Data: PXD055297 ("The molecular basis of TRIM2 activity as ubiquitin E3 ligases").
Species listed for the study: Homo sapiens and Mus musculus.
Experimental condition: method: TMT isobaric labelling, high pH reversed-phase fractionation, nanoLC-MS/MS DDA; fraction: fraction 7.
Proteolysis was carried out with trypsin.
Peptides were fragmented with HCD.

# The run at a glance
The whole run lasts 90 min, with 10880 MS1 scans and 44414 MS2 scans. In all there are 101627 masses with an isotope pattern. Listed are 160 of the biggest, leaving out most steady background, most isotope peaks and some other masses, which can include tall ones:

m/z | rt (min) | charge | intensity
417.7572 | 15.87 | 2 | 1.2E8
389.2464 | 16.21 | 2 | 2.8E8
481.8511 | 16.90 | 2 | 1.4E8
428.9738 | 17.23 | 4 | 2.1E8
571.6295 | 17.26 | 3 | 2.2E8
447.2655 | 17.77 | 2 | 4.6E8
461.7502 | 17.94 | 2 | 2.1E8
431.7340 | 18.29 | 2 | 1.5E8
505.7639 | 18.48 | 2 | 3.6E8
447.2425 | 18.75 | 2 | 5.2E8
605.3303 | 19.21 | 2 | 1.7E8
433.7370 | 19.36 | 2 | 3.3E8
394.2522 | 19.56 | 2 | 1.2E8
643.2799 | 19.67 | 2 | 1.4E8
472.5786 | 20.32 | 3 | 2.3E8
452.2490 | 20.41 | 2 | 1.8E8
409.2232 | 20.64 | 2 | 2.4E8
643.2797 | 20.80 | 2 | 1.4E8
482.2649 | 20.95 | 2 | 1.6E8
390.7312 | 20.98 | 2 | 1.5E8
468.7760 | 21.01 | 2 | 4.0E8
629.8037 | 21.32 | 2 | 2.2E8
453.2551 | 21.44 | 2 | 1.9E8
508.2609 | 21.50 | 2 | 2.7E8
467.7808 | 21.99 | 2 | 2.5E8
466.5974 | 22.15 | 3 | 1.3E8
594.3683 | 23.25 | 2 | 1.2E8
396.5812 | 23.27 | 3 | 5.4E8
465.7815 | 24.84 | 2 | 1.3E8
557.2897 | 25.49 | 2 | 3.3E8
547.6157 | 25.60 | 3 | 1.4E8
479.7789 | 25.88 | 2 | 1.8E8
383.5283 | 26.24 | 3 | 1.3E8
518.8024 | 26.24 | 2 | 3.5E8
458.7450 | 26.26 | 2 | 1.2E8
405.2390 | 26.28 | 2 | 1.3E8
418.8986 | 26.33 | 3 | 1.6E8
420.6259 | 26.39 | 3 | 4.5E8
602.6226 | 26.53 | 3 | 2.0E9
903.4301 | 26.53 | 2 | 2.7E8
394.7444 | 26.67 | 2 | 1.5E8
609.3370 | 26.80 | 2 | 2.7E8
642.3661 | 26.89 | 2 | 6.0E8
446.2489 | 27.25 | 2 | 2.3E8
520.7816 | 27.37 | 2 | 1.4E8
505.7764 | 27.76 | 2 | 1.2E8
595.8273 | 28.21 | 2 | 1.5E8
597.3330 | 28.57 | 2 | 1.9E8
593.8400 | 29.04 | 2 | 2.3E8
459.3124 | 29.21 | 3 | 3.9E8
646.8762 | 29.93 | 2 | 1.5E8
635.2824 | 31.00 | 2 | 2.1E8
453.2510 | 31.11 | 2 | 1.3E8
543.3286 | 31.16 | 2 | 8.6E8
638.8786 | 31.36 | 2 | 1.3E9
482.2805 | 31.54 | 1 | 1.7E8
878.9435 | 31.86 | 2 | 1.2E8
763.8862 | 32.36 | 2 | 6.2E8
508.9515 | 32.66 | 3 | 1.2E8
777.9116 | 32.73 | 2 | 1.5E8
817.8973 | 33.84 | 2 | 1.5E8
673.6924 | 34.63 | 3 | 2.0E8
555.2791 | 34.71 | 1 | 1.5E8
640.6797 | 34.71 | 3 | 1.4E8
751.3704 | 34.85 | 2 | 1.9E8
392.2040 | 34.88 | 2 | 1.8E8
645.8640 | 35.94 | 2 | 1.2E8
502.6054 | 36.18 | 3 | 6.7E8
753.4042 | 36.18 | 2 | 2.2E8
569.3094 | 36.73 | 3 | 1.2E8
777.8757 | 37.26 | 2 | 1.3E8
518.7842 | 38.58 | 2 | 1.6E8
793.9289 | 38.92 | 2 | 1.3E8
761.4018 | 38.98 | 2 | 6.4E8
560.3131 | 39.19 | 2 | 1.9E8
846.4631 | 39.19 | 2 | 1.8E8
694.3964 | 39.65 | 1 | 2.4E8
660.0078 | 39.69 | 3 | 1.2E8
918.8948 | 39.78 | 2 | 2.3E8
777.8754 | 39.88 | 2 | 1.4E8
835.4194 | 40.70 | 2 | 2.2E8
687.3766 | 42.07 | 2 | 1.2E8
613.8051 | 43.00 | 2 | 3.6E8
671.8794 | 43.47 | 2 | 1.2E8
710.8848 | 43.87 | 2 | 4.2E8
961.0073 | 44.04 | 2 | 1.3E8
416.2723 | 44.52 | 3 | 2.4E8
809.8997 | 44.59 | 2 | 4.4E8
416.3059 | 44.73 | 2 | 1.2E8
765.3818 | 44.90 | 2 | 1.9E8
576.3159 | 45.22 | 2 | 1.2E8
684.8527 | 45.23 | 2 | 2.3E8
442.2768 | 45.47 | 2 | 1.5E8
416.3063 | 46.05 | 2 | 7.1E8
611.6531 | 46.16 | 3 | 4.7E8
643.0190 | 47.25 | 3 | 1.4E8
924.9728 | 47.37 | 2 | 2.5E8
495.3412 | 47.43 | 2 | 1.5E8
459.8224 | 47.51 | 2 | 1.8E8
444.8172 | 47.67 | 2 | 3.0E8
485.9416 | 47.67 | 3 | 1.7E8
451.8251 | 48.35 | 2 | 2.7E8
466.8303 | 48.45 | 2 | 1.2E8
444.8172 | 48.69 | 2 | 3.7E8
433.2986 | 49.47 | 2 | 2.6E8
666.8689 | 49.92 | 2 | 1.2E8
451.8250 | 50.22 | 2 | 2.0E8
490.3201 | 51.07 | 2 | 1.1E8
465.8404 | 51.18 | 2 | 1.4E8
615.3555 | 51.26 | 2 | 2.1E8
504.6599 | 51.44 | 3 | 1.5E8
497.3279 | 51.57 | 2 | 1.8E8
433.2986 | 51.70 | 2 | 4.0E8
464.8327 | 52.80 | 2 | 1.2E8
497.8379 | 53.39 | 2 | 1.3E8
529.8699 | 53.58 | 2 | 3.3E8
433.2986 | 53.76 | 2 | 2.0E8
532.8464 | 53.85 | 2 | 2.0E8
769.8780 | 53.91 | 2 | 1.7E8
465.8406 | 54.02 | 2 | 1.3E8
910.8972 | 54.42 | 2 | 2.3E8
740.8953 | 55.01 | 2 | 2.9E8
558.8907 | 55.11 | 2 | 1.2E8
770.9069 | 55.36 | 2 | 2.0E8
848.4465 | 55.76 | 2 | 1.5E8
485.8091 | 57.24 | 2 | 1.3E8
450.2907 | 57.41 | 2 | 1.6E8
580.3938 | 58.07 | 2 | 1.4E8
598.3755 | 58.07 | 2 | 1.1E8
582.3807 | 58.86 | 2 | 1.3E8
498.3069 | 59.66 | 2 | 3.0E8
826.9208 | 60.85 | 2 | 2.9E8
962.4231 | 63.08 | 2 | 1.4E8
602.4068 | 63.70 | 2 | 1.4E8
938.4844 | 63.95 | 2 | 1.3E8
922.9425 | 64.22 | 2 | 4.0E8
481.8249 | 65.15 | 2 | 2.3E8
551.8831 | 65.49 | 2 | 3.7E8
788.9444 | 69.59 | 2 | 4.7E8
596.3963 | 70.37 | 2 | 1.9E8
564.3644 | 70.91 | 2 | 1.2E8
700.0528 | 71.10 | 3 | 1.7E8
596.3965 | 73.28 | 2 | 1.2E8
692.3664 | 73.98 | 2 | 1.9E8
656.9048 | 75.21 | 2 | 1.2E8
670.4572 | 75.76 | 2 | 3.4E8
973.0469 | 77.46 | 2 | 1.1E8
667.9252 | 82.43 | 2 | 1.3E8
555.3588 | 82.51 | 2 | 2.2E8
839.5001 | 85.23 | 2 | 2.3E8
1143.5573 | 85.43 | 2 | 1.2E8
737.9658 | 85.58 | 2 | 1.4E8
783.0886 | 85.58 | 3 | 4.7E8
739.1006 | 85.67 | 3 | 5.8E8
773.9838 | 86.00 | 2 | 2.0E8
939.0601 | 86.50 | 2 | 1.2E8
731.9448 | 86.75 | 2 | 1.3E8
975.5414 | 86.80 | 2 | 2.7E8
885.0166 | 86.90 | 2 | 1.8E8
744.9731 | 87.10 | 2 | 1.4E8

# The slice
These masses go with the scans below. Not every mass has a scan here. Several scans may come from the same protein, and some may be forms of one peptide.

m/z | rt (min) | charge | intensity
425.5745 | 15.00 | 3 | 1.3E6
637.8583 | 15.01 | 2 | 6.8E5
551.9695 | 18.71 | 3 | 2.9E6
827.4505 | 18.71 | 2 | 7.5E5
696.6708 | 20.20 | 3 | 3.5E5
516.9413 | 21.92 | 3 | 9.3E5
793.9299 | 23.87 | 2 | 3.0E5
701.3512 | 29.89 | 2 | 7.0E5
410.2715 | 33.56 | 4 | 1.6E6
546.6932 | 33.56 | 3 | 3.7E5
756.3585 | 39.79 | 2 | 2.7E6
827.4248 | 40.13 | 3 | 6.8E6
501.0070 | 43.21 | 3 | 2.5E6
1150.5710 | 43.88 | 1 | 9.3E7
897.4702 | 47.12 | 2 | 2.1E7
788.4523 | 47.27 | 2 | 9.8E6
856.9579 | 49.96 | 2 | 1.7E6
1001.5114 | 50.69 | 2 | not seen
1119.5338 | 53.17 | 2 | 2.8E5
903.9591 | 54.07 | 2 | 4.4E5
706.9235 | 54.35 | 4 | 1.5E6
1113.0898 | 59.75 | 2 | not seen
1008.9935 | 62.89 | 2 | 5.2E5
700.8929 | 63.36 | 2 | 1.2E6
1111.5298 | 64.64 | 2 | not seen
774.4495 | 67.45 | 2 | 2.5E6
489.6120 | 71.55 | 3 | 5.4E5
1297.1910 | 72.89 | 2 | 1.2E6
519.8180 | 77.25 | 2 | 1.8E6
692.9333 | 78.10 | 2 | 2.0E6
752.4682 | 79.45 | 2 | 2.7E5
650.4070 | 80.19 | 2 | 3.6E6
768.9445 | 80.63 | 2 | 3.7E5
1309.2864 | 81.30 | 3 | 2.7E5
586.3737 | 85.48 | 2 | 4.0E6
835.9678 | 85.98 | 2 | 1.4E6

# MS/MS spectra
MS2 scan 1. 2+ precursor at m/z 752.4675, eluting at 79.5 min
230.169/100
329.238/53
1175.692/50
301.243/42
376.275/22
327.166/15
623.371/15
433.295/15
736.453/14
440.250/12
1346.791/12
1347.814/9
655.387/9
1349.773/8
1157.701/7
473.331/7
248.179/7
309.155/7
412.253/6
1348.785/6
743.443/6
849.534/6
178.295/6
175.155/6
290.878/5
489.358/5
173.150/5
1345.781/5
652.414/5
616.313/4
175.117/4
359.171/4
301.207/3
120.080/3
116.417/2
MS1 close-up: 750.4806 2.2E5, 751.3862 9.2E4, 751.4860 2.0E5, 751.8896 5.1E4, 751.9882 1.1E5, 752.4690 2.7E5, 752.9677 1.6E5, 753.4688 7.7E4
Fragment matches: [(376.275, "y1+"), (433.295, "y2+"), (623.371, "y3+"), (736.453, "y4+"), (849.534, "y5+"), (1175.692, "y8+"), (329.238, "b1+"), (655.387, "b4+"), (301.243, "a1+"), (309.155, "internal PTQ-H2O"), (327.166, "internal PTQ"), (440.250, "internal PTQI"), (230.169, "whole tag")]
Peptide: [TMT6plex]-VPTQIIW[Trp->Kynurenin]GK[TMT6plex]
Confidence in the match: 90%
Source protein: Monoacylglycerol lipase ABHD6 (Abhd6, Q8R2Y0)

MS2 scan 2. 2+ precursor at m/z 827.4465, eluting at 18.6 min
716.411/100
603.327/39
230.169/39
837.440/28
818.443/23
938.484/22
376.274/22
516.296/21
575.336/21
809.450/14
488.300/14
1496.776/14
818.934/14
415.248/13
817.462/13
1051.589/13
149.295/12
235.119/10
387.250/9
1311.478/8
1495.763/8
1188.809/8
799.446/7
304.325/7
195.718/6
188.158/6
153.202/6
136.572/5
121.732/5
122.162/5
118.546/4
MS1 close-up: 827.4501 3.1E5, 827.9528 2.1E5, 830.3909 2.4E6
Fragment matches: [(376.274, "y1+"), (716.411, "y4+"), (817.462, "y5+"), (415.248, "b2+"), (516.296, "b3+"), (603.327, "b4+"), (837.440, "b6+"), (938.484, "b7+"), (799.446, "y5-H2O+"), (387.250, "a2+"), (488.300, "a3+"), (575.336, "a4+"), (818.443, "precursor-H2O++"), (818.934, "precursor-NH3++"), (235.119, "internal PH"), (230.169, "whole tag")]
Peptide: [TMT6plex]-GQTSPHTPNEK[TMT6plex]
Confidence in the match: 90%
Source protein: Prolyl 3-hydroxylase 1 (P3h1, Q3V1T4)

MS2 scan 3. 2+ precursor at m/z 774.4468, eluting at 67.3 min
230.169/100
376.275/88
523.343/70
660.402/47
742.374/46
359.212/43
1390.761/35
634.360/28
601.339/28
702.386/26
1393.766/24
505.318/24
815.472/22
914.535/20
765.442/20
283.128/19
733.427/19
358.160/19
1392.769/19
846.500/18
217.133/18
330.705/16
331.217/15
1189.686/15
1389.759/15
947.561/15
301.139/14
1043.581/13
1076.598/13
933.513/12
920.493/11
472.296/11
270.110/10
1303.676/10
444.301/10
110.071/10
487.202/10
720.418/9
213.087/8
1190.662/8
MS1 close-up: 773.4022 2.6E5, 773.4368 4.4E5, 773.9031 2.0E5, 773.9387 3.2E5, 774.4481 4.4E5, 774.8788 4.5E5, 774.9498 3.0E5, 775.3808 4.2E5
Fragment matches: [(376.275, "y1+"), (505.318, "y2+"), (634.360, "y3+"), (733.427, "y4+"), (947.561, "y6+"), (1076.598, "y7+"), (1189.686, "y8+"), (359.212, "b1+"), (472.296, "b2+"), (601.339, "b3+"), (702.386, "b4+"), (815.472, "b5+"), (914.535, "b6+"), (1043.581, "b7+"), (331.217, "a1+"), (444.301, "a2+"), (765.442, "precursor-H2O++"), (358.160, "internal VEE"), (230.169, "whole tag")]
Peptide: [TMT6plex]-EIETLVEEK[TMT6plex]
Confidence in the match: 99%
Source protein: Prolyl 3-hydroxylase 1 (P3h1, Q3V1T4)

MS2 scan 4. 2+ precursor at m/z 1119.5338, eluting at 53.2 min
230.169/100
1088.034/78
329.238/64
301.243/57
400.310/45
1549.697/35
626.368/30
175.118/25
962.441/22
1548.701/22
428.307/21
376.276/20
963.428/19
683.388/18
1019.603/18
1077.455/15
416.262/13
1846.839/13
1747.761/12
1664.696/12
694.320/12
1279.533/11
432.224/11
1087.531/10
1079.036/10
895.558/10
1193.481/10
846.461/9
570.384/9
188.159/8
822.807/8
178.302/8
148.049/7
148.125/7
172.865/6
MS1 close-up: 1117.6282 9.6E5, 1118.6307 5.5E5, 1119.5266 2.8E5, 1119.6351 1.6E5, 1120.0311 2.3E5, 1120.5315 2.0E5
Fragment matches: [(175.118, "y1+"), (416.262, "y3+"), (962.441, "y7+"), (1077.455, "y8+"), (1279.533, "y10+"), (1548.701, "y13+"), (329.238, "b1+"), (428.307, "b2+"), (846.461, "b6+"), (626.368, "b4-CH4SO+"), (683.388, "b5-CH4SO+"), (301.243, "a1+"), (400.310, "a2+"), (1087.531, "precursor-CH4SO++"), (230.169, "whole tag"), (1549.697, "y13+ isotope")]
Peptide: [TMT6plex]-VVM[Oxidation]DGVISDDEC[Carbamidomethyl]QELQR
Confidence in the match: 99%
Source protein: Prolyl 3-hydroxylase 1 (P3h1, Q3V1T4)

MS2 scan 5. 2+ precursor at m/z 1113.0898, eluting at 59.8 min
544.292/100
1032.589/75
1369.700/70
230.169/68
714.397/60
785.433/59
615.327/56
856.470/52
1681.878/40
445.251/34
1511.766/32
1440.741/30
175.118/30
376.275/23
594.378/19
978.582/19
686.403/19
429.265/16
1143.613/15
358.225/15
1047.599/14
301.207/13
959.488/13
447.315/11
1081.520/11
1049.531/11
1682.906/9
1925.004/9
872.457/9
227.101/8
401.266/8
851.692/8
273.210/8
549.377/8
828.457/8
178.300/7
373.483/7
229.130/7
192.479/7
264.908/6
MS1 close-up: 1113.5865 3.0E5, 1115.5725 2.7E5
Fragment matches: [(175.118, "y1+"), (445.251, "y5+"), (872.457, "y10+"), (959.488, "y11+"), (1143.613, "y13+"), (1369.700, "y15+"), (1440.741, "y16+"), (1511.766, "y17+"), (1681.878, "y19+"), (301.207, "b1+"), (358.225, "b2+"), (429.265, "b3+"), (544.292, "b4+"), (615.327, "b5+"), (714.397, "b6+"), (785.433, "b7+"), (856.470, "b8+"), (229.130, "y2-NH3+"), (273.210, "a1+"), (401.266, "a3+"), (686.403, "a6+"), (227.101, "internal PE"), (230.169, "whole tag")]
Peptide: [TMT6plex]-AGADAVAAPELASGAGIEAGAAR
Confidence in the match: 99%
Source protein: Heparin binding growth factor (Hdgf, A0AA74KSY4)

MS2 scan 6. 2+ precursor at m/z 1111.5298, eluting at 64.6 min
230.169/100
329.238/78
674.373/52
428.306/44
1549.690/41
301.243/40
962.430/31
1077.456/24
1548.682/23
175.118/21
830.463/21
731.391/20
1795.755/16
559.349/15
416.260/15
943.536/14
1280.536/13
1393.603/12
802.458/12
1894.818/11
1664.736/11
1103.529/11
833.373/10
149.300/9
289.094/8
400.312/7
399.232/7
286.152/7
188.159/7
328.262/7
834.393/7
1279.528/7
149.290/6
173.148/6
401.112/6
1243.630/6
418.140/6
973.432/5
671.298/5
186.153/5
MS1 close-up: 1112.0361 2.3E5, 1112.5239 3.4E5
Relative to scan 4, the neutral mass is about 16.01 Da lighter. The peaks in common include that scan's b1+, b2+, y1+, y3+, y7+, y8+, y10+ and y13+. Moved by the same mass: scan 4's b6+ to 830.463.
Fragment matches: [(175.118, "y1+"), (416.260, "y3+"), (962.430, "y7+"), (1077.456, "y8+"), (1279.528, "y10+"), (1548.682, "y13+"), (329.238, "b1+"), (428.306, "b2+"), (559.349, "b3+"), (674.373, "b4+"), (731.391, "b5+"), (830.463, "b6+"), (943.536, "b7+"), (1549.690, "b12+"), (286.152, "y2-NH3+"), (399.232, "y3-NH3+"), (301.243, "a1+"), (400.312, "a2+"), (289.094, "internal C[Carbamidomethyl]Q"), (418.140, "internal EC[Carbamidomethyl]Q"), (230.169, "whole tag")]
Peptide: [TMT6plex]-VVMDGVISDDEC[Carbamidomethyl]QELQR
Confidence in the match: 99%
Source protein: Prolyl 3-hydroxylase 1 (P3h1, Q3V1T4)

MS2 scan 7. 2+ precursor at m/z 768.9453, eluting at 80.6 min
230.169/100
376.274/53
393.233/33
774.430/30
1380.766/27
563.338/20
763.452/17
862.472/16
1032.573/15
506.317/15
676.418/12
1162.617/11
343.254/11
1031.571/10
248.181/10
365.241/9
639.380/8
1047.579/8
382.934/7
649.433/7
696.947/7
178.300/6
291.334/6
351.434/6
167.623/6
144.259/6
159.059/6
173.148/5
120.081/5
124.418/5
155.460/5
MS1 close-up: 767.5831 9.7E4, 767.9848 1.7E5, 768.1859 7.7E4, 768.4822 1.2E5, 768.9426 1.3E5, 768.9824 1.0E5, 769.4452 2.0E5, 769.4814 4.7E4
Fragment matches: [(376.274, "y1+"), (774.430, "y4+"), (1031.571, "y7+"), (393.233, "b1+"), (506.317, "b2+"), (563.338, "b3+"), (676.418, "b4+"), (763.452, "b5+"), (365.241, "a1+"), (230.169, "whole tag")]
Peptide: [TMT6plex]-YLGLSPWDK[TMT6plex]
Confidence in the match: 99%
Source protein: Protein CASP (Cux1, P70403)

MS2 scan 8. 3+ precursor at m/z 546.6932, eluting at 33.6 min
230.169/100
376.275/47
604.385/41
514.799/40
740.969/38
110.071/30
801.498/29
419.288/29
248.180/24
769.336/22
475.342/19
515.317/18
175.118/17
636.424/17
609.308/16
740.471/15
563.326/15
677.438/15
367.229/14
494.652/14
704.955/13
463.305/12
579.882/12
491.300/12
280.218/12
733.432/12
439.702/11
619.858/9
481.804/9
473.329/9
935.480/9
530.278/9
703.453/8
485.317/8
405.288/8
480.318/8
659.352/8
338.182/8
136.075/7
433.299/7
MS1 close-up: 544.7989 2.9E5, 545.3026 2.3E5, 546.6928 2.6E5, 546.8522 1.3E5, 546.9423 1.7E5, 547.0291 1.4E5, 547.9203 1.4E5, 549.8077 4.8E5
Fragment matches: [(376.275, "y1+"), (463.305, "y2+"), (801.498, "y5+"), (579.882, "y6++"), (636.424, "y7++"), (367.229, "b1+"), (480.318, "b2+"), (419.288, "b3++"), (110.071, "imm(H)"), (230.169, "whole tag")]
Peptide: [TMT6plex]-HLK[TMT6plex]PLQSK[TMT6plex]
Confidence in the match: 98%
Source protein: Peroxisomal acyl-coenzyme A oxidase 1 (Acox1, Q9R0H0)

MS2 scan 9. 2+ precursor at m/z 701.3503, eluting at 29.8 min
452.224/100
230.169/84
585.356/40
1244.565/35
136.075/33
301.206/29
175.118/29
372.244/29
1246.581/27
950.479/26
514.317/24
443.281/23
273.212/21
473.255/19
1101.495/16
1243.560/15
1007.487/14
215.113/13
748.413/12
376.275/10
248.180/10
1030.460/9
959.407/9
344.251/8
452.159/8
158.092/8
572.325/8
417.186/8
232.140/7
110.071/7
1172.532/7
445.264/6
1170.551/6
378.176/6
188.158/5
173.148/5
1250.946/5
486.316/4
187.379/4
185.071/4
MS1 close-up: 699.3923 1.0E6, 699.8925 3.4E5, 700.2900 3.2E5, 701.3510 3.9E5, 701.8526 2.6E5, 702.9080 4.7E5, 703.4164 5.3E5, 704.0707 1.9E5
Fragment matches: [(175.118, "y1+"), (232.140, "y2+"), (452.224, "y4+"), (959.407, "y9+"), (1030.460, "y10+"), (1101.495, "y11+"), (301.206, "b1+"), (372.244, "b2+"), (443.281, "b3+"), (514.317, "b4+"), (585.356, "b5+"), (748.413, "b6+"), (950.479, "b8+"), (1007.487, "b9+"), (1170.551, "b10+"), (158.092, "y1-NH3+"), (215.113, "y2-NH3+"), (378.176, "y3-NH3+"), (273.212, "a1+"), (344.251, "a2+"), (136.075, "imm(Y)"), (230.169, "whole tag")]
Peptide: [TMT6plex]-AAAAAYSDGYGR
Confidence in the match: 99%
Source protein: RNA binding protein fox-1 homolog 2 (Rbfox2, Q8BP71)

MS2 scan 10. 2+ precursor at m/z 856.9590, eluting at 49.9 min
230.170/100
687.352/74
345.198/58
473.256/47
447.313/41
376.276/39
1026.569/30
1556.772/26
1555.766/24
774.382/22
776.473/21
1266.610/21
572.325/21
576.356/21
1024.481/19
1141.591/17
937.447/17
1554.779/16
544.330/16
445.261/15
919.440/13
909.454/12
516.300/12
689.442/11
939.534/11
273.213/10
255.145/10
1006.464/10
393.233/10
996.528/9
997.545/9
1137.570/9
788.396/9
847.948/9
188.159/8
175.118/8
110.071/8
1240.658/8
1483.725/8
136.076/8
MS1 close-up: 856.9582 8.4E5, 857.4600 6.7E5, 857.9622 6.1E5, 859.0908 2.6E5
Fragment matches: [(376.276, "y1+"), (447.313, "y2+"), (576.356, "y3+"), (689.442, "y4+"), (776.473, "y5+"), (939.534, "y6+"), (1026.569, "y7+"), (1141.591, "y8+"), (1240.658, "y9+"), (345.198, "b1+"), (473.256, "b2+"), (572.325, "b3+"), (687.352, "b4+"), (774.382, "b5+"), (937.447, "b6+"), (1024.481, "b7+"), (1137.570, "b8+"), (1266.610, "b9+"), (919.440, "b6-H2O+"), (1006.464, "b7-H2O+"), (445.261, "a2+"), (544.330, "a3+"), (909.454, "a6+"), (847.948, "precursor-H2O++"), (136.076, "imm(Y)"), (230.170, "whole tag")]
Peptide: [TMT6plex]-DQVDSYSLEAK[TMT6plex]
Confidence in the match: 99%
Source protein: Echinoderm microtubule-associated protein-like 1 (Eml1, Q05BC3)

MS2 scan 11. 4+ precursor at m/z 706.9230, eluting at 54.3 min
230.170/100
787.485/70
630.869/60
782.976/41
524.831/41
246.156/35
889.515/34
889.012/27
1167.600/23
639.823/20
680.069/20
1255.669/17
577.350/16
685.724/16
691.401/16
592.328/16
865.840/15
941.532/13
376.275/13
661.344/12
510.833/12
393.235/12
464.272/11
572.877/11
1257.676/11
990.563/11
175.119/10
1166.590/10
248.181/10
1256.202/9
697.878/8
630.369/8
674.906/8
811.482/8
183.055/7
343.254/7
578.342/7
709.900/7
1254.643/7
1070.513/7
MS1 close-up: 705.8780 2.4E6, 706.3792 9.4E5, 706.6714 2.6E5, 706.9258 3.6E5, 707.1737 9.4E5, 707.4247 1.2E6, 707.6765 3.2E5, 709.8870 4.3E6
Fragment matches: [(376.275, "y1+"), (577.350, "y3+"), (787.485, "y5+"), (572.877, "y6++"), (782.976, "y10++"), (889.012, "y12++"), (811.482, "y16+++"), (393.235, "b1+"), (464.272, "b2+"), (592.328, "b3+"), (691.401, "b4+"), (524.831, "b5++"), (630.869, "b7++"), (709.900, "b9++"), (680.069, "b12+++"), (230.170, "whole tag"), (889.515, "y12++ isotope")]
Peptide: [TMT6plex]-YAQVK[TMT6plex]PDGTYVK[TMT6plex]PLSNK[TMT6plex]
Confidence in the match: 99%
Source protein: Peroxisomal acyl-coenzyme A oxidase 1 (Acox1, Q9R0H0)

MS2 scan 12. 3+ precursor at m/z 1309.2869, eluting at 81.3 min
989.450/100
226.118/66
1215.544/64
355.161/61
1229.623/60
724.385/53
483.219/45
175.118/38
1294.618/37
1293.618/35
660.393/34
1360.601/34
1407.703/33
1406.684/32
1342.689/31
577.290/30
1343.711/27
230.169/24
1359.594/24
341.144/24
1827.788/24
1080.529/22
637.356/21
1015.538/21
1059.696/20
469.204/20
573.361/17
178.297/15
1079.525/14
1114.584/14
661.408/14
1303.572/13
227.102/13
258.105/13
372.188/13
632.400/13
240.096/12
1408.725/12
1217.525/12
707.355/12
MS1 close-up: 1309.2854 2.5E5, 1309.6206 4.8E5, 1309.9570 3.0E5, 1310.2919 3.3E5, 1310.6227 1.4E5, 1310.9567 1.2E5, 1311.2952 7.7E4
Fragment matches: [(175.118, "y1+"), (577.290, "y5+"), (989.450, "y9+"), (1215.544, "y11+"), (1359.594, "y13+"), (1827.788, "y17+"), (637.356, "b3+"), (724.385, "b4+"), (1079.525, "b7+"), (1293.618, "b9+"), (573.361, "b3-CH4SO+"), (660.393, "b4-CH4SO+"), (1229.623, "b9-CH4SO+"), (341.144, "internal PDQ"), (355.161, "internal PQE"), (469.204, "internal PDQQ"), (483.219, "internal PQEQ"), (230.169, "whole tag"), (1294.618, "b9+ isotope"), (1360.601, "y13+ isotope")]
Peptide: [TMT6plex]-M[Oxidation]LFSPEEVDLPQEQPLPDQQGSPEPGEESLSDR
Confidence in the match: 90%
Source protein: Prolyl 3-hydroxylase 1 (P3h1, Q3V1T4)

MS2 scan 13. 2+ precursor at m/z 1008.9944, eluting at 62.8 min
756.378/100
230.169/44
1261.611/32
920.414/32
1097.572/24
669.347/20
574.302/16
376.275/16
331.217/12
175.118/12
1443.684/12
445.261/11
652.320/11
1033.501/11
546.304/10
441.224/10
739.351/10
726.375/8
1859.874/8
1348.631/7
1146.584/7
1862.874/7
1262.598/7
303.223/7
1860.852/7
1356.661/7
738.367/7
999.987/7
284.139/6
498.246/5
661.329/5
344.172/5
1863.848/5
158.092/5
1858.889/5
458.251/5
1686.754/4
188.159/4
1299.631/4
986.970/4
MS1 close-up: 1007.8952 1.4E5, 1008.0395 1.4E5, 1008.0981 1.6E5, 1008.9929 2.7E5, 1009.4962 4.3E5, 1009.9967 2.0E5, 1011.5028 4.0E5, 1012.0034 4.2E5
Fragment matches: [(175.118, "y1+"), (458.251, "y3+"), (669.347, "y6+"), (756.378, "y7+"), (1097.572, "y10+"), (1299.631, "y12+"), (1356.661, "y13+"), (1443.684, "y14+"), (1686.754, "y16+"), (331.217, "b1+"), (445.261, "b2+"), (574.302, "b3+"), (661.329, "b4+"), (920.414, "b7+"), (1033.501, "b8+"), (1146.584, "b9+"), (1261.611, "b10+"), (1348.631, "b11+"), (158.092, "y1-NH3+"), (344.172, "y2-NH3+"), (441.224, "y3-NH3+"), (498.246, "y4-NH3+"), (652.320, "y6-NH3+"), (738.367, "y7-H2O+"), (739.351, "y7-NH3+"), (303.223, "a1+"), (546.304, "a3+"), (999.987, "precursor-H2O++"), (284.139, "internal PW"), (230.169, "whole tag")]
Peptide: [TMT6plex]-TNESGSDLLDSPGGPWR
Confidence in the match: 99%
Source protein: Oxysterol-binding protein-related protein 5 (Osbpl5, Q9ER64)

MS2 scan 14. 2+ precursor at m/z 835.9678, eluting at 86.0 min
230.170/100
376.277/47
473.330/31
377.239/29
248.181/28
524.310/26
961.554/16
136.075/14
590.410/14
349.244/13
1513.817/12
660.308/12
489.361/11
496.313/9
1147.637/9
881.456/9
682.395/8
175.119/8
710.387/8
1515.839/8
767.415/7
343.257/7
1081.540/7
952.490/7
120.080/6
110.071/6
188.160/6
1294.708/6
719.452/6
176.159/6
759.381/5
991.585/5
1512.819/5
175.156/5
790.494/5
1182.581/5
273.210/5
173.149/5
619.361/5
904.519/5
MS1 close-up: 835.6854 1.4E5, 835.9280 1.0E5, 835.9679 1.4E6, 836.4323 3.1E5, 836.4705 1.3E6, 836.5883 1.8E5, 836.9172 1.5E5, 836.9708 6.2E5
Fragment matches: [(376.277, "y1+"), (489.361, "y2+"), (590.410, "y3+"), (719.452, "y4+"), (790.494, "y5+"), (961.554, "y7+"), (1147.637, "y8+"), (1294.708, "y9+"), (377.239, "b1+"), (524.310, "b2+"), (710.387, "b3+"), (767.415, "b4+"), (881.456, "b5+"), (952.490, "b6+"), (1081.540, "b7+"), (1182.581, "b8+"), (349.244, "a1+"), (496.313, "a2+"), (682.395, "a3+"), (120.080, "imm(F)"), (230.170, "whole tag")]
Peptide: [TMT6plex]-FFWGNAETLK[TMT6plex]
Confidence in the match: 99%
Source protein: Nardilysin (Nrdc, Q8BHG1)

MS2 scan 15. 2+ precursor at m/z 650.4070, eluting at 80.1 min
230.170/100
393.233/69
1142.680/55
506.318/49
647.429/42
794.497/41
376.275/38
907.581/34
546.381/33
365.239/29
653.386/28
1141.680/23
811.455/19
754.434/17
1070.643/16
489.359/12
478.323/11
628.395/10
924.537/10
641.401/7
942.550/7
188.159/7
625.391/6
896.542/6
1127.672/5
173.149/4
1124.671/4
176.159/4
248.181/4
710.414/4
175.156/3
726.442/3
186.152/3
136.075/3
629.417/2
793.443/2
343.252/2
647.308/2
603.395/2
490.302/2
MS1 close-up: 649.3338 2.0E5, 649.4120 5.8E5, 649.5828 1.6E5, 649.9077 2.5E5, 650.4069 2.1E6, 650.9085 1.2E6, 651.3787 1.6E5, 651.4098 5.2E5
Fragment matches: [(376.275, "y1+"), (489.359, "y2+"), (546.381, "y3+"), (647.429, "y4+"), (794.497, "y5+"), (907.581, "y6+"), (393.233, "b1+"), (506.318, "b2+"), (653.386, "b3+"), (754.434, "b4+"), (811.455, "b5+"), (924.537, "b6+"), (629.417, "y4-H2O+"), (793.443, "b5-H2O+"), (365.239, "a1+"), (478.323, "a2+"), (625.391, "a3+"), (726.442, "a4+"), (896.542, "a6+"), (641.401, "precursor-H2O++"), (136.075, "imm(Y)"), (230.170, "whole tag")]
Peptide: [TMT6plex]-YLFTGLK[TMT6plex]
Confidence in the match: 99%
Source protein: Ubiquitin carboxyl-terminal hydrolase 14 (Usp14, Q9JMA1)

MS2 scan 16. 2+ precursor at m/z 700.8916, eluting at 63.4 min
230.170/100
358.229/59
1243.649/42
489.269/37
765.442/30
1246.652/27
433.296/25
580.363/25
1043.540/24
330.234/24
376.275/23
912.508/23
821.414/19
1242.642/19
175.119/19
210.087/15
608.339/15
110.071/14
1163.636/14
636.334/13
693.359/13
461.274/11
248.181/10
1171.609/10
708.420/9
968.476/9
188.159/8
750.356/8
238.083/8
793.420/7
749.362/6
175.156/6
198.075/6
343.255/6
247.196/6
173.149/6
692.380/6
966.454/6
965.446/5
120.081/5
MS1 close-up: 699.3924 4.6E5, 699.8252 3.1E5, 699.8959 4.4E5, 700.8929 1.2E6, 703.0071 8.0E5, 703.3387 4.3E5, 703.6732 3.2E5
Fragment matches: [(376.275, "y1+"), (433.296, "y2+"), (580.363, "y3+"), (708.420, "y4+"), (765.442, "y5+"), (912.508, "y6+"), (1043.540, "y7+"), (358.229, "b1+"), (489.269, "b2+"), (636.334, "b3+"), (693.359, "b4+"), (821.414, "b5+"), (968.476, "b6+"), (330.234, "a1+"), (461.274, "a2+"), (608.339, "a3+"), (793.420, "a5+"), (692.380, "precursor-NH3++"), (120.081, "imm(F)"), (230.170, "whole tag")]
Peptide: [TMT6plex]-QMFGQFGK[TMT6plex]
Confidence in the match: 99%
Source protein: RNA binding protein fox-1 homolog 2 (Rbfox2, Q8BP71) (or a close relative)

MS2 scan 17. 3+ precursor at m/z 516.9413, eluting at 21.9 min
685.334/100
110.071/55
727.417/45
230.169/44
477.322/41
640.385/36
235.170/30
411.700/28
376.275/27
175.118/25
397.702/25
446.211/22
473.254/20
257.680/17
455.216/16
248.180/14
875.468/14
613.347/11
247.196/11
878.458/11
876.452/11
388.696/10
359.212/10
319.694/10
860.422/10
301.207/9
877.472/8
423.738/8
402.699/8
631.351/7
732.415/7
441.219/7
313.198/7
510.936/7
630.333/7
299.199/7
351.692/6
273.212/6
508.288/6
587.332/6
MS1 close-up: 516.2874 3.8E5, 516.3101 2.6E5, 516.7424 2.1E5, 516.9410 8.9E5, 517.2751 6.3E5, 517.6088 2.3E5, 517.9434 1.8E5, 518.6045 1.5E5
Fragment matches: [(376.275, "y1+"), (477.322, "y2+"), (640.385, "y3+"), (727.417, "y4+"), (359.212, "b1+"), (473.254, "b3+"), (685.334, "b5+"), (411.700, "b6++"), (455.216, "b7++"), (423.738, "y5-H2O++"), (402.699, "b6-H2O++"), (446.211, "b7-H2O++"), (510.936, "precursor-H2O+++"), (110.071, "imm(H)"), (230.169, "whole tag")]
Peptide: [TMT6plex]-EGGPDHSYTK[TMT6plex]
Confidence in the match: 99%
Source protein: Low-density lipoprotein receptor-related protein 4 (Lrp4, Q8VI56)

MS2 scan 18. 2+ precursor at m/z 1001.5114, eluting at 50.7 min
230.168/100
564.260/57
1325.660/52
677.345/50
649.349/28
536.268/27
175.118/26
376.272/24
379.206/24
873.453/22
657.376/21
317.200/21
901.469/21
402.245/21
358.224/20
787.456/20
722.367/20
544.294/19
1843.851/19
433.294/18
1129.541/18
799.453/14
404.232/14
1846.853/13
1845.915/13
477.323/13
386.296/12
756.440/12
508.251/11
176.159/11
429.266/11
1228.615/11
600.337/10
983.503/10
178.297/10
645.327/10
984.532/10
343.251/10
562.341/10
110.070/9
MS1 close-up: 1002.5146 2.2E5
Fragment matches: [(175.118, "y1+"), (402.245, "y4+"), (645.327, "y6+"), (1129.541, "y10+"), (1228.615, "y11+"), (1325.660, "y12+"), (317.200, "b1+"), (404.232, "b2+"), (564.260, "b3+"), (677.345, "b4+"), (983.503, "b7-H2O+"), (536.268, "a3+"), (649.349, "a4+"), (230.168, "whole tag")]
Peptide: [TMT6plex]-SSC[Carbamidomethyl]LPVQQVENEGVAR
Confidence in the match: 99%
Source protein: Little elongation complex subunit 2 (Ice2, Q3UZ18)

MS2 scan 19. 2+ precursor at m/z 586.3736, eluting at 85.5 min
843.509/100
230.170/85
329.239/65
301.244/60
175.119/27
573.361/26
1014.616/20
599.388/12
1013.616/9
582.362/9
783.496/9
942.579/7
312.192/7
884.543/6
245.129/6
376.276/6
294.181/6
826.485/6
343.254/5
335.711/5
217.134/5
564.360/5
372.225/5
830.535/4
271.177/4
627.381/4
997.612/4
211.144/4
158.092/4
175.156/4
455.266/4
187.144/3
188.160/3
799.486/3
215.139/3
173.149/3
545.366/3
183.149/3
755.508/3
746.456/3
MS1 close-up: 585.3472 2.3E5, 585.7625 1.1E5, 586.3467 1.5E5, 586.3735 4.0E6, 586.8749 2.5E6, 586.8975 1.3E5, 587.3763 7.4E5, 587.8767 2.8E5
Fragment matches: [(175.119, "y1+"), (599.388, "y5+"), (746.456, "y6+"), (843.509, "y7+"), (329.239, "b1+"), (573.361, "b3+"), (783.496, "b5+"), (884.543, "b6+"), (158.092, "y1-NH3+"), (271.177, "y2-NH3+"), (372.225, "y3-NH3+"), (582.362, "y5-NH3+"), (826.485, "y7-NH3+"), (301.244, "a1+"), (545.366, "a3+"), (183.149, "internal PL-CO"), (187.144, "internal LT-CO"), (211.144, "internal PL"), (215.139, "internal LT"), (217.134, "internal PF-CO"), (245.129, "internal PF"), (294.181, "internal PLT-H2O"), (312.192, "internal PLT"), (455.266, "internal PFPL"), (230.170, "whole tag")]
Peptide: [TMT6plex]-VPFPLTLR
Confidence in the match: 99%
Source protein: ER membrane protein complex subunit 3 (Emc3, Q99KI3)

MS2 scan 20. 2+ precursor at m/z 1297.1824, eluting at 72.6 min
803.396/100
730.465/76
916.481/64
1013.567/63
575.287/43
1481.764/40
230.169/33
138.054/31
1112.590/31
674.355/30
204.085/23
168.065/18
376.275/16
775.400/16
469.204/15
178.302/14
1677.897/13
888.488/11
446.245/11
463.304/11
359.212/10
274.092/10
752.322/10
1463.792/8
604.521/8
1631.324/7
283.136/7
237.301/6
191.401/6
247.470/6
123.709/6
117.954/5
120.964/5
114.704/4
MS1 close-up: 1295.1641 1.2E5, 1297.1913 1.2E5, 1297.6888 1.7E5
Fragment matches: [(376.275, "y1+"), (463.304, "y2+"), (730.465, "y5+"), (1481.764, "y14+"), (1677.897, "y16+"), (359.212, "b1+"), (446.245, "b2+"), (575.287, "b3+"), (674.355, "b4+"), (803.396, "b5+"), (916.481, "b6+"), (775.400, "a5+"), (888.488, "a6+"), (469.204, "internal PGAGAD"), (230.169, "whole tag")]
Peptide: [TMT6plex]-ESEVELPVPGAGADGPEPGLSK[TMT6plex]
Confidence in the match: 90%
Source protein: RNA binding protein fox-1 homolog 2 (Rbfox2, Q8BP71)

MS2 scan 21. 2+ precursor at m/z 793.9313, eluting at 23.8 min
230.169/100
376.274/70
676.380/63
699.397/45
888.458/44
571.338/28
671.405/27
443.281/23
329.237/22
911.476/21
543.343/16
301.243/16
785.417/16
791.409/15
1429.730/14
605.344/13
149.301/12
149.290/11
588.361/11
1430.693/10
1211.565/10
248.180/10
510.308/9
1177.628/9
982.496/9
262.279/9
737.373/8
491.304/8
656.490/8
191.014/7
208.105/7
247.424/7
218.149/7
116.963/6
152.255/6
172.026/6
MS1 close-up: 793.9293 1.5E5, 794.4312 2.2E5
Fragment matches: [(376.274, "y1+"), (491.304, "y2+"), (605.344, "y3+"), (676.380, "y4+"), (791.409, "y5+"), (888.458, "y6+"), (329.237, "b1+"), (443.281, "b2+"), (571.338, "b3+"), (699.397, "b4+"), (911.476, "b6+"), (301.243, "a1+"), (543.343, "a3+"), (671.405, "a4+"), (785.417, "precursor-NH3++"), (230.169, "whole tag")]
Peptide: [TMT6plex]-VNQQPN[Deamidated]ANDK[TMT6plex]
Confidence in the match: 99%
Source protein: Ubiquitin carboxyl-terminal hydrolase 14 (Usp14, Q9JMA1)

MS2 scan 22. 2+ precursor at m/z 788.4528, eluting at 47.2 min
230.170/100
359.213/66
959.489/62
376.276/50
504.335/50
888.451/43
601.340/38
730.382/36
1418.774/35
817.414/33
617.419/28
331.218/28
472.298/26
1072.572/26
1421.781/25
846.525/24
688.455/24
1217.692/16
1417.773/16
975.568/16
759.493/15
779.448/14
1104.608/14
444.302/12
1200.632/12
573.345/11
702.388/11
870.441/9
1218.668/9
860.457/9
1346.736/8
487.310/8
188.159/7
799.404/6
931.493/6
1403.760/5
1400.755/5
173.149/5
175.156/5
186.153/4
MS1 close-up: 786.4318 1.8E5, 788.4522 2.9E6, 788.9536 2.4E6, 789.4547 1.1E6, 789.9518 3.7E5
Fragment matches: [(376.276, "y1+"), (504.335, "y2+"), (617.419, "y3+"), (688.455, "y4+"), (759.493, "y5+"), (846.525, "y6+"), (975.568, "y7+"), (1104.608, "y8+"), (1217.692, "y9+"), (359.213, "b1+"), (472.298, "b2+"), (601.340, "b3+"), (730.382, "b4+"), (817.414, "b5+"), (888.451, "b6+"), (959.489, "b7+"), (1072.572, "b8+"), (1200.632, "b9+"), (487.310, "y2-NH3+"), (799.404, "b5-H2O+"), (870.441, "b6-H2O+"), (331.218, "a1+"), (444.302, "a2+"), (573.345, "a3+"), (702.388, "a4+"), (860.457, "a6+"), (931.493, "a7+"), (779.448, "precursor-H2O++"), (230.170, "whole tag")]
Peptide: [TMT6plex]-ELEESAAIQK[TMT6plex]
Confidence in the match: 99%
Source protein: Monoacylglycerol lipase ABHD6 (Abhd6, Q8R2Y0)

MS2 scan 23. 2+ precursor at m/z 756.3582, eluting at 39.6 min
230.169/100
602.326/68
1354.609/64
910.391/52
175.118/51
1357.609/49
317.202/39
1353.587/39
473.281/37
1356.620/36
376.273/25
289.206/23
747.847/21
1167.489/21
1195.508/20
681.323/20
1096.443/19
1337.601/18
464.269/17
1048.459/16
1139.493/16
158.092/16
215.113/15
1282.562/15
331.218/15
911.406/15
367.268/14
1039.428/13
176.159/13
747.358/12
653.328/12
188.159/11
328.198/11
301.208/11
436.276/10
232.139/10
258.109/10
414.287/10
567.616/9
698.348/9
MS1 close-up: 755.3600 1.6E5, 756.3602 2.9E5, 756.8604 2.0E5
Fragment matches: [(175.118, "y1+"), (232.139, "y2+"), (473.281, "y5+"), (602.326, "y6+"), (1048.459, "y10+"), (1195.508, "y11+"), (317.202, "b1+"), (464.269, "b2+"), (681.323, "b4+"), (910.391, "b6+"), (1039.428, "b7+"), (1096.443, "b8+"), (1167.489, "b9+"), (1337.601, "b11+"), (158.092, "y1-NH3+"), (215.113, "y2-NH3+"), (328.198, "y3-NH3+"), (289.206, "a1+"), (436.276, "a2+"), (653.328, "a4+"), (1139.493, "a9+"), (747.358, "precursor-H2O++"), (747.847, "precursor-NH3++"), (258.109, "internal EGA"), (230.169, "whole tag")]
Peptide: [TMT6plex]-SFGC[Carbamidomethyl]NDEGALGR
Confidence in the match: 99%
Source protein: Regulator of chromosome condensation (Rcc1, Q8VE37)

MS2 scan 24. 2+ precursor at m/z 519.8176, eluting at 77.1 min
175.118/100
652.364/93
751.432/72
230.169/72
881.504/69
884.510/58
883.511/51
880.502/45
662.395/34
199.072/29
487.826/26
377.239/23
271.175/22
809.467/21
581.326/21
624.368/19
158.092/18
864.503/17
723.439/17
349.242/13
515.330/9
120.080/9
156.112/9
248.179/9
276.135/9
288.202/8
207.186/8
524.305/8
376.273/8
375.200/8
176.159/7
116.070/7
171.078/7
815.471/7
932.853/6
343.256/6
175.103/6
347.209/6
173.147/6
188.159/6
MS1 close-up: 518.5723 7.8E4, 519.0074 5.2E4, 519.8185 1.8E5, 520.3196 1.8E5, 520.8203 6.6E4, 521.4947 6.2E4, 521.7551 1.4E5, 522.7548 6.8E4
Fragment matches: [(175.118, "y1+"), (288.202, "y2+"), (515.330, "y5+"), (662.395, "y6+"), (377.239, "b1+"), (524.305, "b2+"), (581.326, "b3+"), (652.364, "b4+"), (751.432, "b5+"), (158.092, "y1-NH3+"), (271.175, "y2-NH3+"), (349.242, "a1+"), (624.368, "a4+"), (723.439, "a5+"), (276.135, "internal FGA"), (375.200, "internal FGAV"), (120.080, "imm(F)"), (230.169, "whole tag")]
Peptide: [TMT6plex]-FFGAVLR
Confidence in the match: 98%
Source protein: Prolyl 3-hydroxylase 1 (P3h1, Q3V1T4)

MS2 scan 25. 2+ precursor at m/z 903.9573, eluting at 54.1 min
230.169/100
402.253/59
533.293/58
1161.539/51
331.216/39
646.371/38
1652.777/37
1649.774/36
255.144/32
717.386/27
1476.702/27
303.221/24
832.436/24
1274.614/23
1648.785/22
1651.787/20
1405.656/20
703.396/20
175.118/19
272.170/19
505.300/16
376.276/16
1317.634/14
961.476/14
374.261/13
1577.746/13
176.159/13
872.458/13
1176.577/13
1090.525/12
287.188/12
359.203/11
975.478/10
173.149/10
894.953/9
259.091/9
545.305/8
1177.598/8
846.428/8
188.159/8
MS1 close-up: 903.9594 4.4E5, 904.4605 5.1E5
Fragment matches: [(175.118, "y1+"), (272.170, "y2+"), (359.203, "y3+"), (717.386, "y7+"), (846.428, "y8+"), (975.478, "y9+"), (1161.539, "y11+"), (1274.614, "y12+"), (1405.656, "y13+"), (1476.702, "y14+"), (331.216, "b1+"), (402.253, "b2+"), (533.293, "b3+"), (646.371, "b4+"), (703.396, "b5+"), (832.436, "b6+"), (961.476, "b7+"), (1090.525, "b8+"), (255.144, "y2-NH3+"), (303.221, "a1+"), (374.261, "a2+"), (505.300, "a3+"), (894.953, "precursor-H2O++"), (259.091, "internal EE"), (230.169, "whole tag")]
Peptide: [TMT6plex]-TAMLGEEEASSISPR
Confidence in the match: 99%
Source protein: Prolyl 3-hydroxylase 1 (P3h1, Q3V1T4)

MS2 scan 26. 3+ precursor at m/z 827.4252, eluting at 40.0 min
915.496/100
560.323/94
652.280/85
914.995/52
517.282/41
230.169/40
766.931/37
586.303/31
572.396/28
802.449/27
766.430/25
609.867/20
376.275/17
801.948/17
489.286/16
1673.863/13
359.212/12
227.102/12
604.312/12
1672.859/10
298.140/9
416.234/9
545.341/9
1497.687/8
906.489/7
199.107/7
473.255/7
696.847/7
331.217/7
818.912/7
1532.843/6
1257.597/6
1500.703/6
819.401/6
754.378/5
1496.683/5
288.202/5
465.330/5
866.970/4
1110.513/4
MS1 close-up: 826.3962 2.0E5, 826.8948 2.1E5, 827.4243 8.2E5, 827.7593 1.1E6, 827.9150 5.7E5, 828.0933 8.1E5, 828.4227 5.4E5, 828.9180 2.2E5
Fragment matches: no assignments
Peptide: no peptide assigned

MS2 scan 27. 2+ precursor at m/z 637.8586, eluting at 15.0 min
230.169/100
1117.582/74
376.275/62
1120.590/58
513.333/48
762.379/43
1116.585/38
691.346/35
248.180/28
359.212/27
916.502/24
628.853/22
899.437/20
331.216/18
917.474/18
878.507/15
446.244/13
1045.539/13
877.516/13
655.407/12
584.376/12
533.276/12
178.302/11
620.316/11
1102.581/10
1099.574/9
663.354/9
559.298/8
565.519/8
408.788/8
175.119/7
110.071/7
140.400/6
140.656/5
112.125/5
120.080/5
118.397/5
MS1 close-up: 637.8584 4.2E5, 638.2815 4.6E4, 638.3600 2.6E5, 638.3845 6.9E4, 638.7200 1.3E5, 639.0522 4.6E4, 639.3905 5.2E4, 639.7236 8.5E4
Fragment matches: [(376.275, "y1+"), (513.333, "y2+"), (584.376, "y3+"), (655.407, "y4+"), (916.502, "y7+"), (359.212, "b1+"), (446.244, "b2+"), (533.276, "b3+"), (691.346, "b5+"), (762.379, "b6+"), (899.437, "b7+"), (331.216, "a1+"), (663.354, "a5+"), (628.853, "precursor-H2O++"), (110.071, "imm(H)"), (230.169, "whole tag")]
Peptide: [TMT6plex]-ESSSAAHK[TMT6plex]
Confidence in the match: 99%
Source protein: Regulator of microtubule dynamics protein 1 (Rmdn1, Q9DCV4)

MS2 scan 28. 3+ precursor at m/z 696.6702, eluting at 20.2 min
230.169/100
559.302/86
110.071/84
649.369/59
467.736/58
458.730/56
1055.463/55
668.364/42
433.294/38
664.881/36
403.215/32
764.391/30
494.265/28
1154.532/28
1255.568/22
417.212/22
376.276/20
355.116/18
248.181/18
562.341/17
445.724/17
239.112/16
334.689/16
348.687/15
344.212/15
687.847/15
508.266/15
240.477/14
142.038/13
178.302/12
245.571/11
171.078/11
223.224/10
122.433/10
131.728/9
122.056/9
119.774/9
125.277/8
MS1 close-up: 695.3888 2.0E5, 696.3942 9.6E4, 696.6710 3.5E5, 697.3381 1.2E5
Fragment matches: [(376.276, "y1+"), (433.294, "y2+"), (562.341, "y3+"), (649.369, "y4+"), (764.391, "y5+"), (1055.463, "y7+"), (1154.532, "y8+"), (1255.568, "y9+"), (559.302, "b4+"), (348.687, "b5++"), (417.212, "b6++"), (467.736, "b7++"), (458.730, "b7-H2O++"), (508.266, "b8-H2O++"), (239.112, "internal HT"), (110.071, "imm(H)"), (230.169, "whole tag")]
Peptide: [TMT6plex]-SGGQHHTVC[Carbamidomethyl]MDSEGK[TMT6plex]
Confidence in the match: 99%
Source protein: Regulator of chromosome condensation (Rcc1, Q8VE37)

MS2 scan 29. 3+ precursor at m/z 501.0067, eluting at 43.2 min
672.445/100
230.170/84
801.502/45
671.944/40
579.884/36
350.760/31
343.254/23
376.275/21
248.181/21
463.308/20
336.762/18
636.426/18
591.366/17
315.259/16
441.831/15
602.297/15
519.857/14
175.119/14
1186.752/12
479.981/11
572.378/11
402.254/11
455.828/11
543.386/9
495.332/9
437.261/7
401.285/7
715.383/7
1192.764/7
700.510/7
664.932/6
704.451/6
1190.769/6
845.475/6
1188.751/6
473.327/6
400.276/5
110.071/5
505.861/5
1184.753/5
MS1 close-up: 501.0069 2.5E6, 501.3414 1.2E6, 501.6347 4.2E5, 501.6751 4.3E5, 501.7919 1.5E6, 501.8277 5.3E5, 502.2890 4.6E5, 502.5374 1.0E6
Relative to scan 8, this peptide measures about 137.06 Da lighter. Shared peaks include that scan's y1+, y2+, y5+ and y6++. Shifted by that mass, divided by the ion's charge: scan 8's b2+ to 343.254 (b1+ here), b3++ to 350.760 (b2++ here).
Fragment matches: [(376.275, "y1+"), (463.308, "y2+"), (591.366, "y3+"), (704.451, "y4+"), (801.502, "y5+"), (579.884, "y6++"), (343.254, "b1+"), (700.510, "b2+"), (350.760, "b2++"), (455.828, "b4++"), (519.857, "b5++"), (315.259, "a1+"), (495.332, "precursor-NH3+++"), (230.170, "whole tag")]
Peptide: [TMT6plex]-LK[TMT6plex]PLQSK[TMT6plex]
Confidence in the match: 65%
Competing matches: [TMT6plex]-IK[TMT6plex]PLQSK[TMT6plex] (35%)
Source protein: Peroxisomal acyl-coenzyme A oxidase 1 (Acox1, Q9R0H0) (or a close relative)

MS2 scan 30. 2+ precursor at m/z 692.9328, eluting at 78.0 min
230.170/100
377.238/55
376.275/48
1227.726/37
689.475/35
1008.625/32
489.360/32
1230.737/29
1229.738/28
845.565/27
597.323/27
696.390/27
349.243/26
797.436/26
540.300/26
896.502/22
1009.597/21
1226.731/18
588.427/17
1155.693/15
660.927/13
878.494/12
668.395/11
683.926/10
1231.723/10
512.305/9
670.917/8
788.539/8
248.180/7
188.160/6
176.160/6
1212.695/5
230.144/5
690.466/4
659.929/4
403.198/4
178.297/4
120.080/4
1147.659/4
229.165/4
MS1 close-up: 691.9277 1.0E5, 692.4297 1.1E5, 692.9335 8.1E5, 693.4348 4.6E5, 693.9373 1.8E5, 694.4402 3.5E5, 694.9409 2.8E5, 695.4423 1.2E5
Fragment matches: [(376.275, "y1+"), (489.360, "y2+"), (588.427, "y3+"), (689.475, "y4+"), (788.539, "y5+"), (845.565, "y6+"), (1008.625, "y7+"), (377.238, "b1+"), (540.300, "b2+"), (597.323, "b3+"), (696.390, "b4+"), (797.436, "b5+"), (896.502, "b6+"), (1009.597, "b7+"), (878.494, "b6-H2O+"), (349.243, "a1+"), (512.305, "a2+"), (668.395, "a4+"), (683.926, "precursor-H2O++"), (120.080, "imm(F)"), (230.170, "whole tag")]
Peptide: [TMT6plex]-FYGVTVLK[TMT6plex]
Confidence in the match: 99%
Source protein: Prolyl 3-hydroxylase 1 (P3h1, Q3V1T4)

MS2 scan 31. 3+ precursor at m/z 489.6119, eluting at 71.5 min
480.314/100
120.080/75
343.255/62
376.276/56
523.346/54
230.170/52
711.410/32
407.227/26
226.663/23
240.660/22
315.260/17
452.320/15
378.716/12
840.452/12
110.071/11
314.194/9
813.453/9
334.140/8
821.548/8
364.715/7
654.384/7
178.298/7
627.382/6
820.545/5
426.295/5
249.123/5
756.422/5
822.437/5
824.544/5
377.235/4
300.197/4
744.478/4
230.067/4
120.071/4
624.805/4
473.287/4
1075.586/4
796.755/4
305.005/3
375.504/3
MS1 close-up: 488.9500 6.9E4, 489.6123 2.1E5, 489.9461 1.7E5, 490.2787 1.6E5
Fragment matches: [(376.276, "y1+"), (523.346, "y2+"), (654.384, "y3+"), (711.410, "y4+"), (840.452, "y5+"), (343.255, "b1+"), (480.314, "b2+"), (240.660, "b2++"), (627.382, "b3+"), (314.194, "b3++"), (756.422, "b4+"), (378.716, "b4++"), (813.453, "b5+"), (407.227, "b5++"), (822.437, "y5-H2O+"), (315.260, "a1+"), (452.320, "a2+"), (334.140, "internal FEG"), (110.071, "imm(H)"), (120.080, "imm(F)"), (230.170, "whole tag")]
Peptide: [TMT6plex]-LHFEGMFK[TMT6plex]
Confidence in the match: 99%
Source protein: ER membrane protein complex subunit 3 (Emc3, Q99KI3)

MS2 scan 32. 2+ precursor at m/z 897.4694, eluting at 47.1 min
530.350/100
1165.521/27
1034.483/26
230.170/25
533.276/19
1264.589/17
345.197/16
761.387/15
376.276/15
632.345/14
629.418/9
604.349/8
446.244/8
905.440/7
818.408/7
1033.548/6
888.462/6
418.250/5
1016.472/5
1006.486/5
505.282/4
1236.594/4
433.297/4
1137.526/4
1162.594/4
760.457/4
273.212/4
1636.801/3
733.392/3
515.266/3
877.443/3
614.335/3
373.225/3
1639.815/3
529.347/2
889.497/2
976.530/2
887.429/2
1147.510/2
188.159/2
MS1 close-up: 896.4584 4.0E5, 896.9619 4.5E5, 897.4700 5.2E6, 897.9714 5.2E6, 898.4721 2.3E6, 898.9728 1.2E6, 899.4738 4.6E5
Fragment matches: [(376.276, "y1+"), (433.297, "y2+"), (530.350, "y3+"), (629.418, "y4+"), (760.457, "y5+"), (889.497, "y6+"), (976.530, "y7+"), (1033.548, "y8+"), (1162.594, "y9+"), (345.197, "b1+"), (446.244, "b2+"), (533.276, "b3+"), (632.345, "b4+"), (761.387, "b5+"), (818.408, "b6+"), (905.440, "b7+"), (1034.483, "b8+"), (1165.521, "b9+"), (1264.589, "b10+"), (515.266, "b3-H2O+"), (614.335, "b4-H2O+"), (887.429, "b7-H2O+"), (1016.472, "b8-H2O+"), (1147.510, "b9-H2O+"), (418.250, "a2+"), (505.282, "a3+"), (604.349, "a4+"), (733.392, "a5+"), (877.443, "a7+"), (1006.486, "a8+"), (1137.526, "a9+"), (1236.594, "a10+"), (888.462, "precursor-H2O++"), (230.170, "whole tag")]
Peptide: [TMT6plex]-DTSVEGSEMVPGK[TMT6plex]
Confidence in the match: 99%
Source protein: Regulator of chromosome condensation (Rcc1, Q8VE37)

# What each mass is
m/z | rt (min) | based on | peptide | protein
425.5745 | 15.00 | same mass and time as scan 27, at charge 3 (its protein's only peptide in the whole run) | [TMT6plex]-ESSSAAHK[TMT6plex] | Rmdn1 (rests on one peptide)
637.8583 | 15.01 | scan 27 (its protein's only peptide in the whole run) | [TMT6plex]-ESSSAAHK[TMT6plex] | Rmdn1 (rests on one peptide)
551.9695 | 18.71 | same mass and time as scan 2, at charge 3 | [TMT6plex]-GQTSPHTPNEK[TMT6plex] | P3h1
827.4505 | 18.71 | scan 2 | [TMT6plex]-GQTSPHTPNEK[TMT6plex] | P3h1
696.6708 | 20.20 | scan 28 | [TMT6plex]-SGGQHHTVC[Carbamidomethyl]MDSEGK[TMT6plex] | Rcc1
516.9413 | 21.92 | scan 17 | [TMT6plex]-EGGPDHSYTK[TMT6plex] | Lrp4
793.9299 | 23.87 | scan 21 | [TMT6plex]-VNQQPN[Deamidated]ANDK[TMT6plex] | Usp14
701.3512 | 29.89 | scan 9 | [TMT6plex]-AAAAAYSDGYGR | Rbfox2
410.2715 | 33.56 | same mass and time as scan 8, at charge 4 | [TMT6plex]-HLK[TMT6plex]PLQSK[TMT6plex] | Acox1
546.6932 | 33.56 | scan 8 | [TMT6plex]-HLK[TMT6plex]PLQSK[TMT6plex] | Acox1
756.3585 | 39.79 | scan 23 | [TMT6plex]-SFGC[Carbamidomethyl]NDEGALGR | Rcc1
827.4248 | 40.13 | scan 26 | unlabelled | -
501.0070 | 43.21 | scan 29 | [TMT6plex]-LK[TMT6plex]PLQSK[TMT6plex] (I or L uncertain) | Acox1 (or a close relative)
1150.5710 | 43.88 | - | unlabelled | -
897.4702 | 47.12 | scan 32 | [TMT6plex]-DTSVEGSEMVPGK[TMT6plex] | Rcc1
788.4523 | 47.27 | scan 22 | [TMT6plex]-ELEESAAIQK[TMT6plex] | Abhd6
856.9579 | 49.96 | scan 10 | [TMT6plex]-DQVDSYSLEAK[TMT6plex] | Eml1
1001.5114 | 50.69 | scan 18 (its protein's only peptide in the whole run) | [TMT6plex]-SSC[Carbamidomethyl]LPVQQVENEGVAR | Ice2 (rests on one peptide)
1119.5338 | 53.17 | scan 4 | [TMT6plex]-VVM[Oxidation]DGVISDDEC[Carbamidomethyl]QELQR | P3h1
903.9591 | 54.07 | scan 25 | [TMT6plex]-TAMLGEEEASSISPR | P3h1
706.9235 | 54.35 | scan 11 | [TMT6plex]-YAQVK[TMT6plex]PDGTYVK[TMT6plex]PLSNK[TMT6plex] | Acox1
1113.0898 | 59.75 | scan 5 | [TMT6plex]-AGADAVAAPELASGAGIEAGAAR | Hdgf
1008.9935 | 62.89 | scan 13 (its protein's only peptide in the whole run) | [TMT6plex]-TNESGSDLLDSPGGPWR | Osbpl5 (rests on one peptide)
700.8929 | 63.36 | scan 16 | [TMT6plex]-QMFGQFGK[TMT6plex] | Rbfox2 (or a close relative)
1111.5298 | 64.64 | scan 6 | [TMT6plex]-VVMDGVISDDEC[Carbamidomethyl]QELQR | P3h1
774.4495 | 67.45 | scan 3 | [TMT6plex]-EIETLVEEK[TMT6plex] | P3h1
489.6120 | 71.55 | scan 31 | [TMT6plex]-LHFEGMFK[TMT6plex] | Emc3
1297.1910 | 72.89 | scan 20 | [TMT6plex]-ESEVELPVPGAGADGPEPGLSK[TMT6plex] | Rbfox2
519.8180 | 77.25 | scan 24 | [TMT6plex]-FFGAVLR | P3h1
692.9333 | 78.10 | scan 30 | [TMT6plex]-FYGVTVLK[TMT6plex] | P3h1
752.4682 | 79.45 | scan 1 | [TMT6plex]-VPTQIIW[Trp->Kynurenin]GK[TMT6plex] | Abhd6
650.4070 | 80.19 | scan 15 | [TMT6plex]-YLFTGLK[TMT6plex] | Usp14
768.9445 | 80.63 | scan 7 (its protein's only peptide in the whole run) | [TMT6plex]-YLGLSPWDK[TMT6plex] | Cux1 (rests on one peptide)
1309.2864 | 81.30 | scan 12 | [TMT6plex]-M[Oxidation]LFSPEEVDLPQEQPLPDQQGSPEPGEESLSDR | P3h1
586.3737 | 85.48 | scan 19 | [TMT6plex]-VPFPLTLR | Emc3
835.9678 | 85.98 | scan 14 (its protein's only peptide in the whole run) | [TMT6plex]-FFWGNAETLK[TMT6plex] | Nrdc (rests on one peptide)

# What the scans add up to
- Scans 1 and 22: 2 peptides of Monoacylglycerol lipase ABHD6 (Abhd6, Q8R2Y0). These scans cover residues 190-199 and 268-276 of its 336 residues.
- Scans 2, 3, 4, 6, 12, 24, 25 and 30: 7 peptides of Prolyl 3-hydroxylase 1 (P3h1, Q3V1T4). These scans cover residues 112-118, 348-362, 430-438, 475-491, 505-523 and 699-731 of its 739 residues.
- Scans 8, 11 and 29: 3 peptides of Peroxisomal acyl-coenzyme A oxidase 1 (Acox1, Q9R0H0). These scans cover residues 256-272 and 653-660 of its 661 residues. 1 of the peptides could also come from a close relative.
- Scans 9, 16 and 20: 3 peptides of RNA binding protein fox-1 homolog 2 (Rbfox2, Q8BP71). These scans cover residues 26-47, 198-205 and 403-414 of its 449 residues. 1 of the peptides could also come from a close relative.
- Scans 15 and 21: 2 peptides of Ubiquitin carboxyl-terminal hydrolase 14 (Usp14, Q9JMA1). These scans cover residues 285-291 and 382-391 of its 493 residues.
- Scans 19 and 31: 2 peptides of ER membrane protein complex subunit 3 (Emc3, Q99KI3). These scans cover residues 140-147 and 246-253 of its 261 residues.
- Scans 23, 28 and 32: 3 peptides of Regulator of chromosome condensation (Rcc1, Q8VE37). These scans cover residues 90-114 and 300-314 of its 421 residues.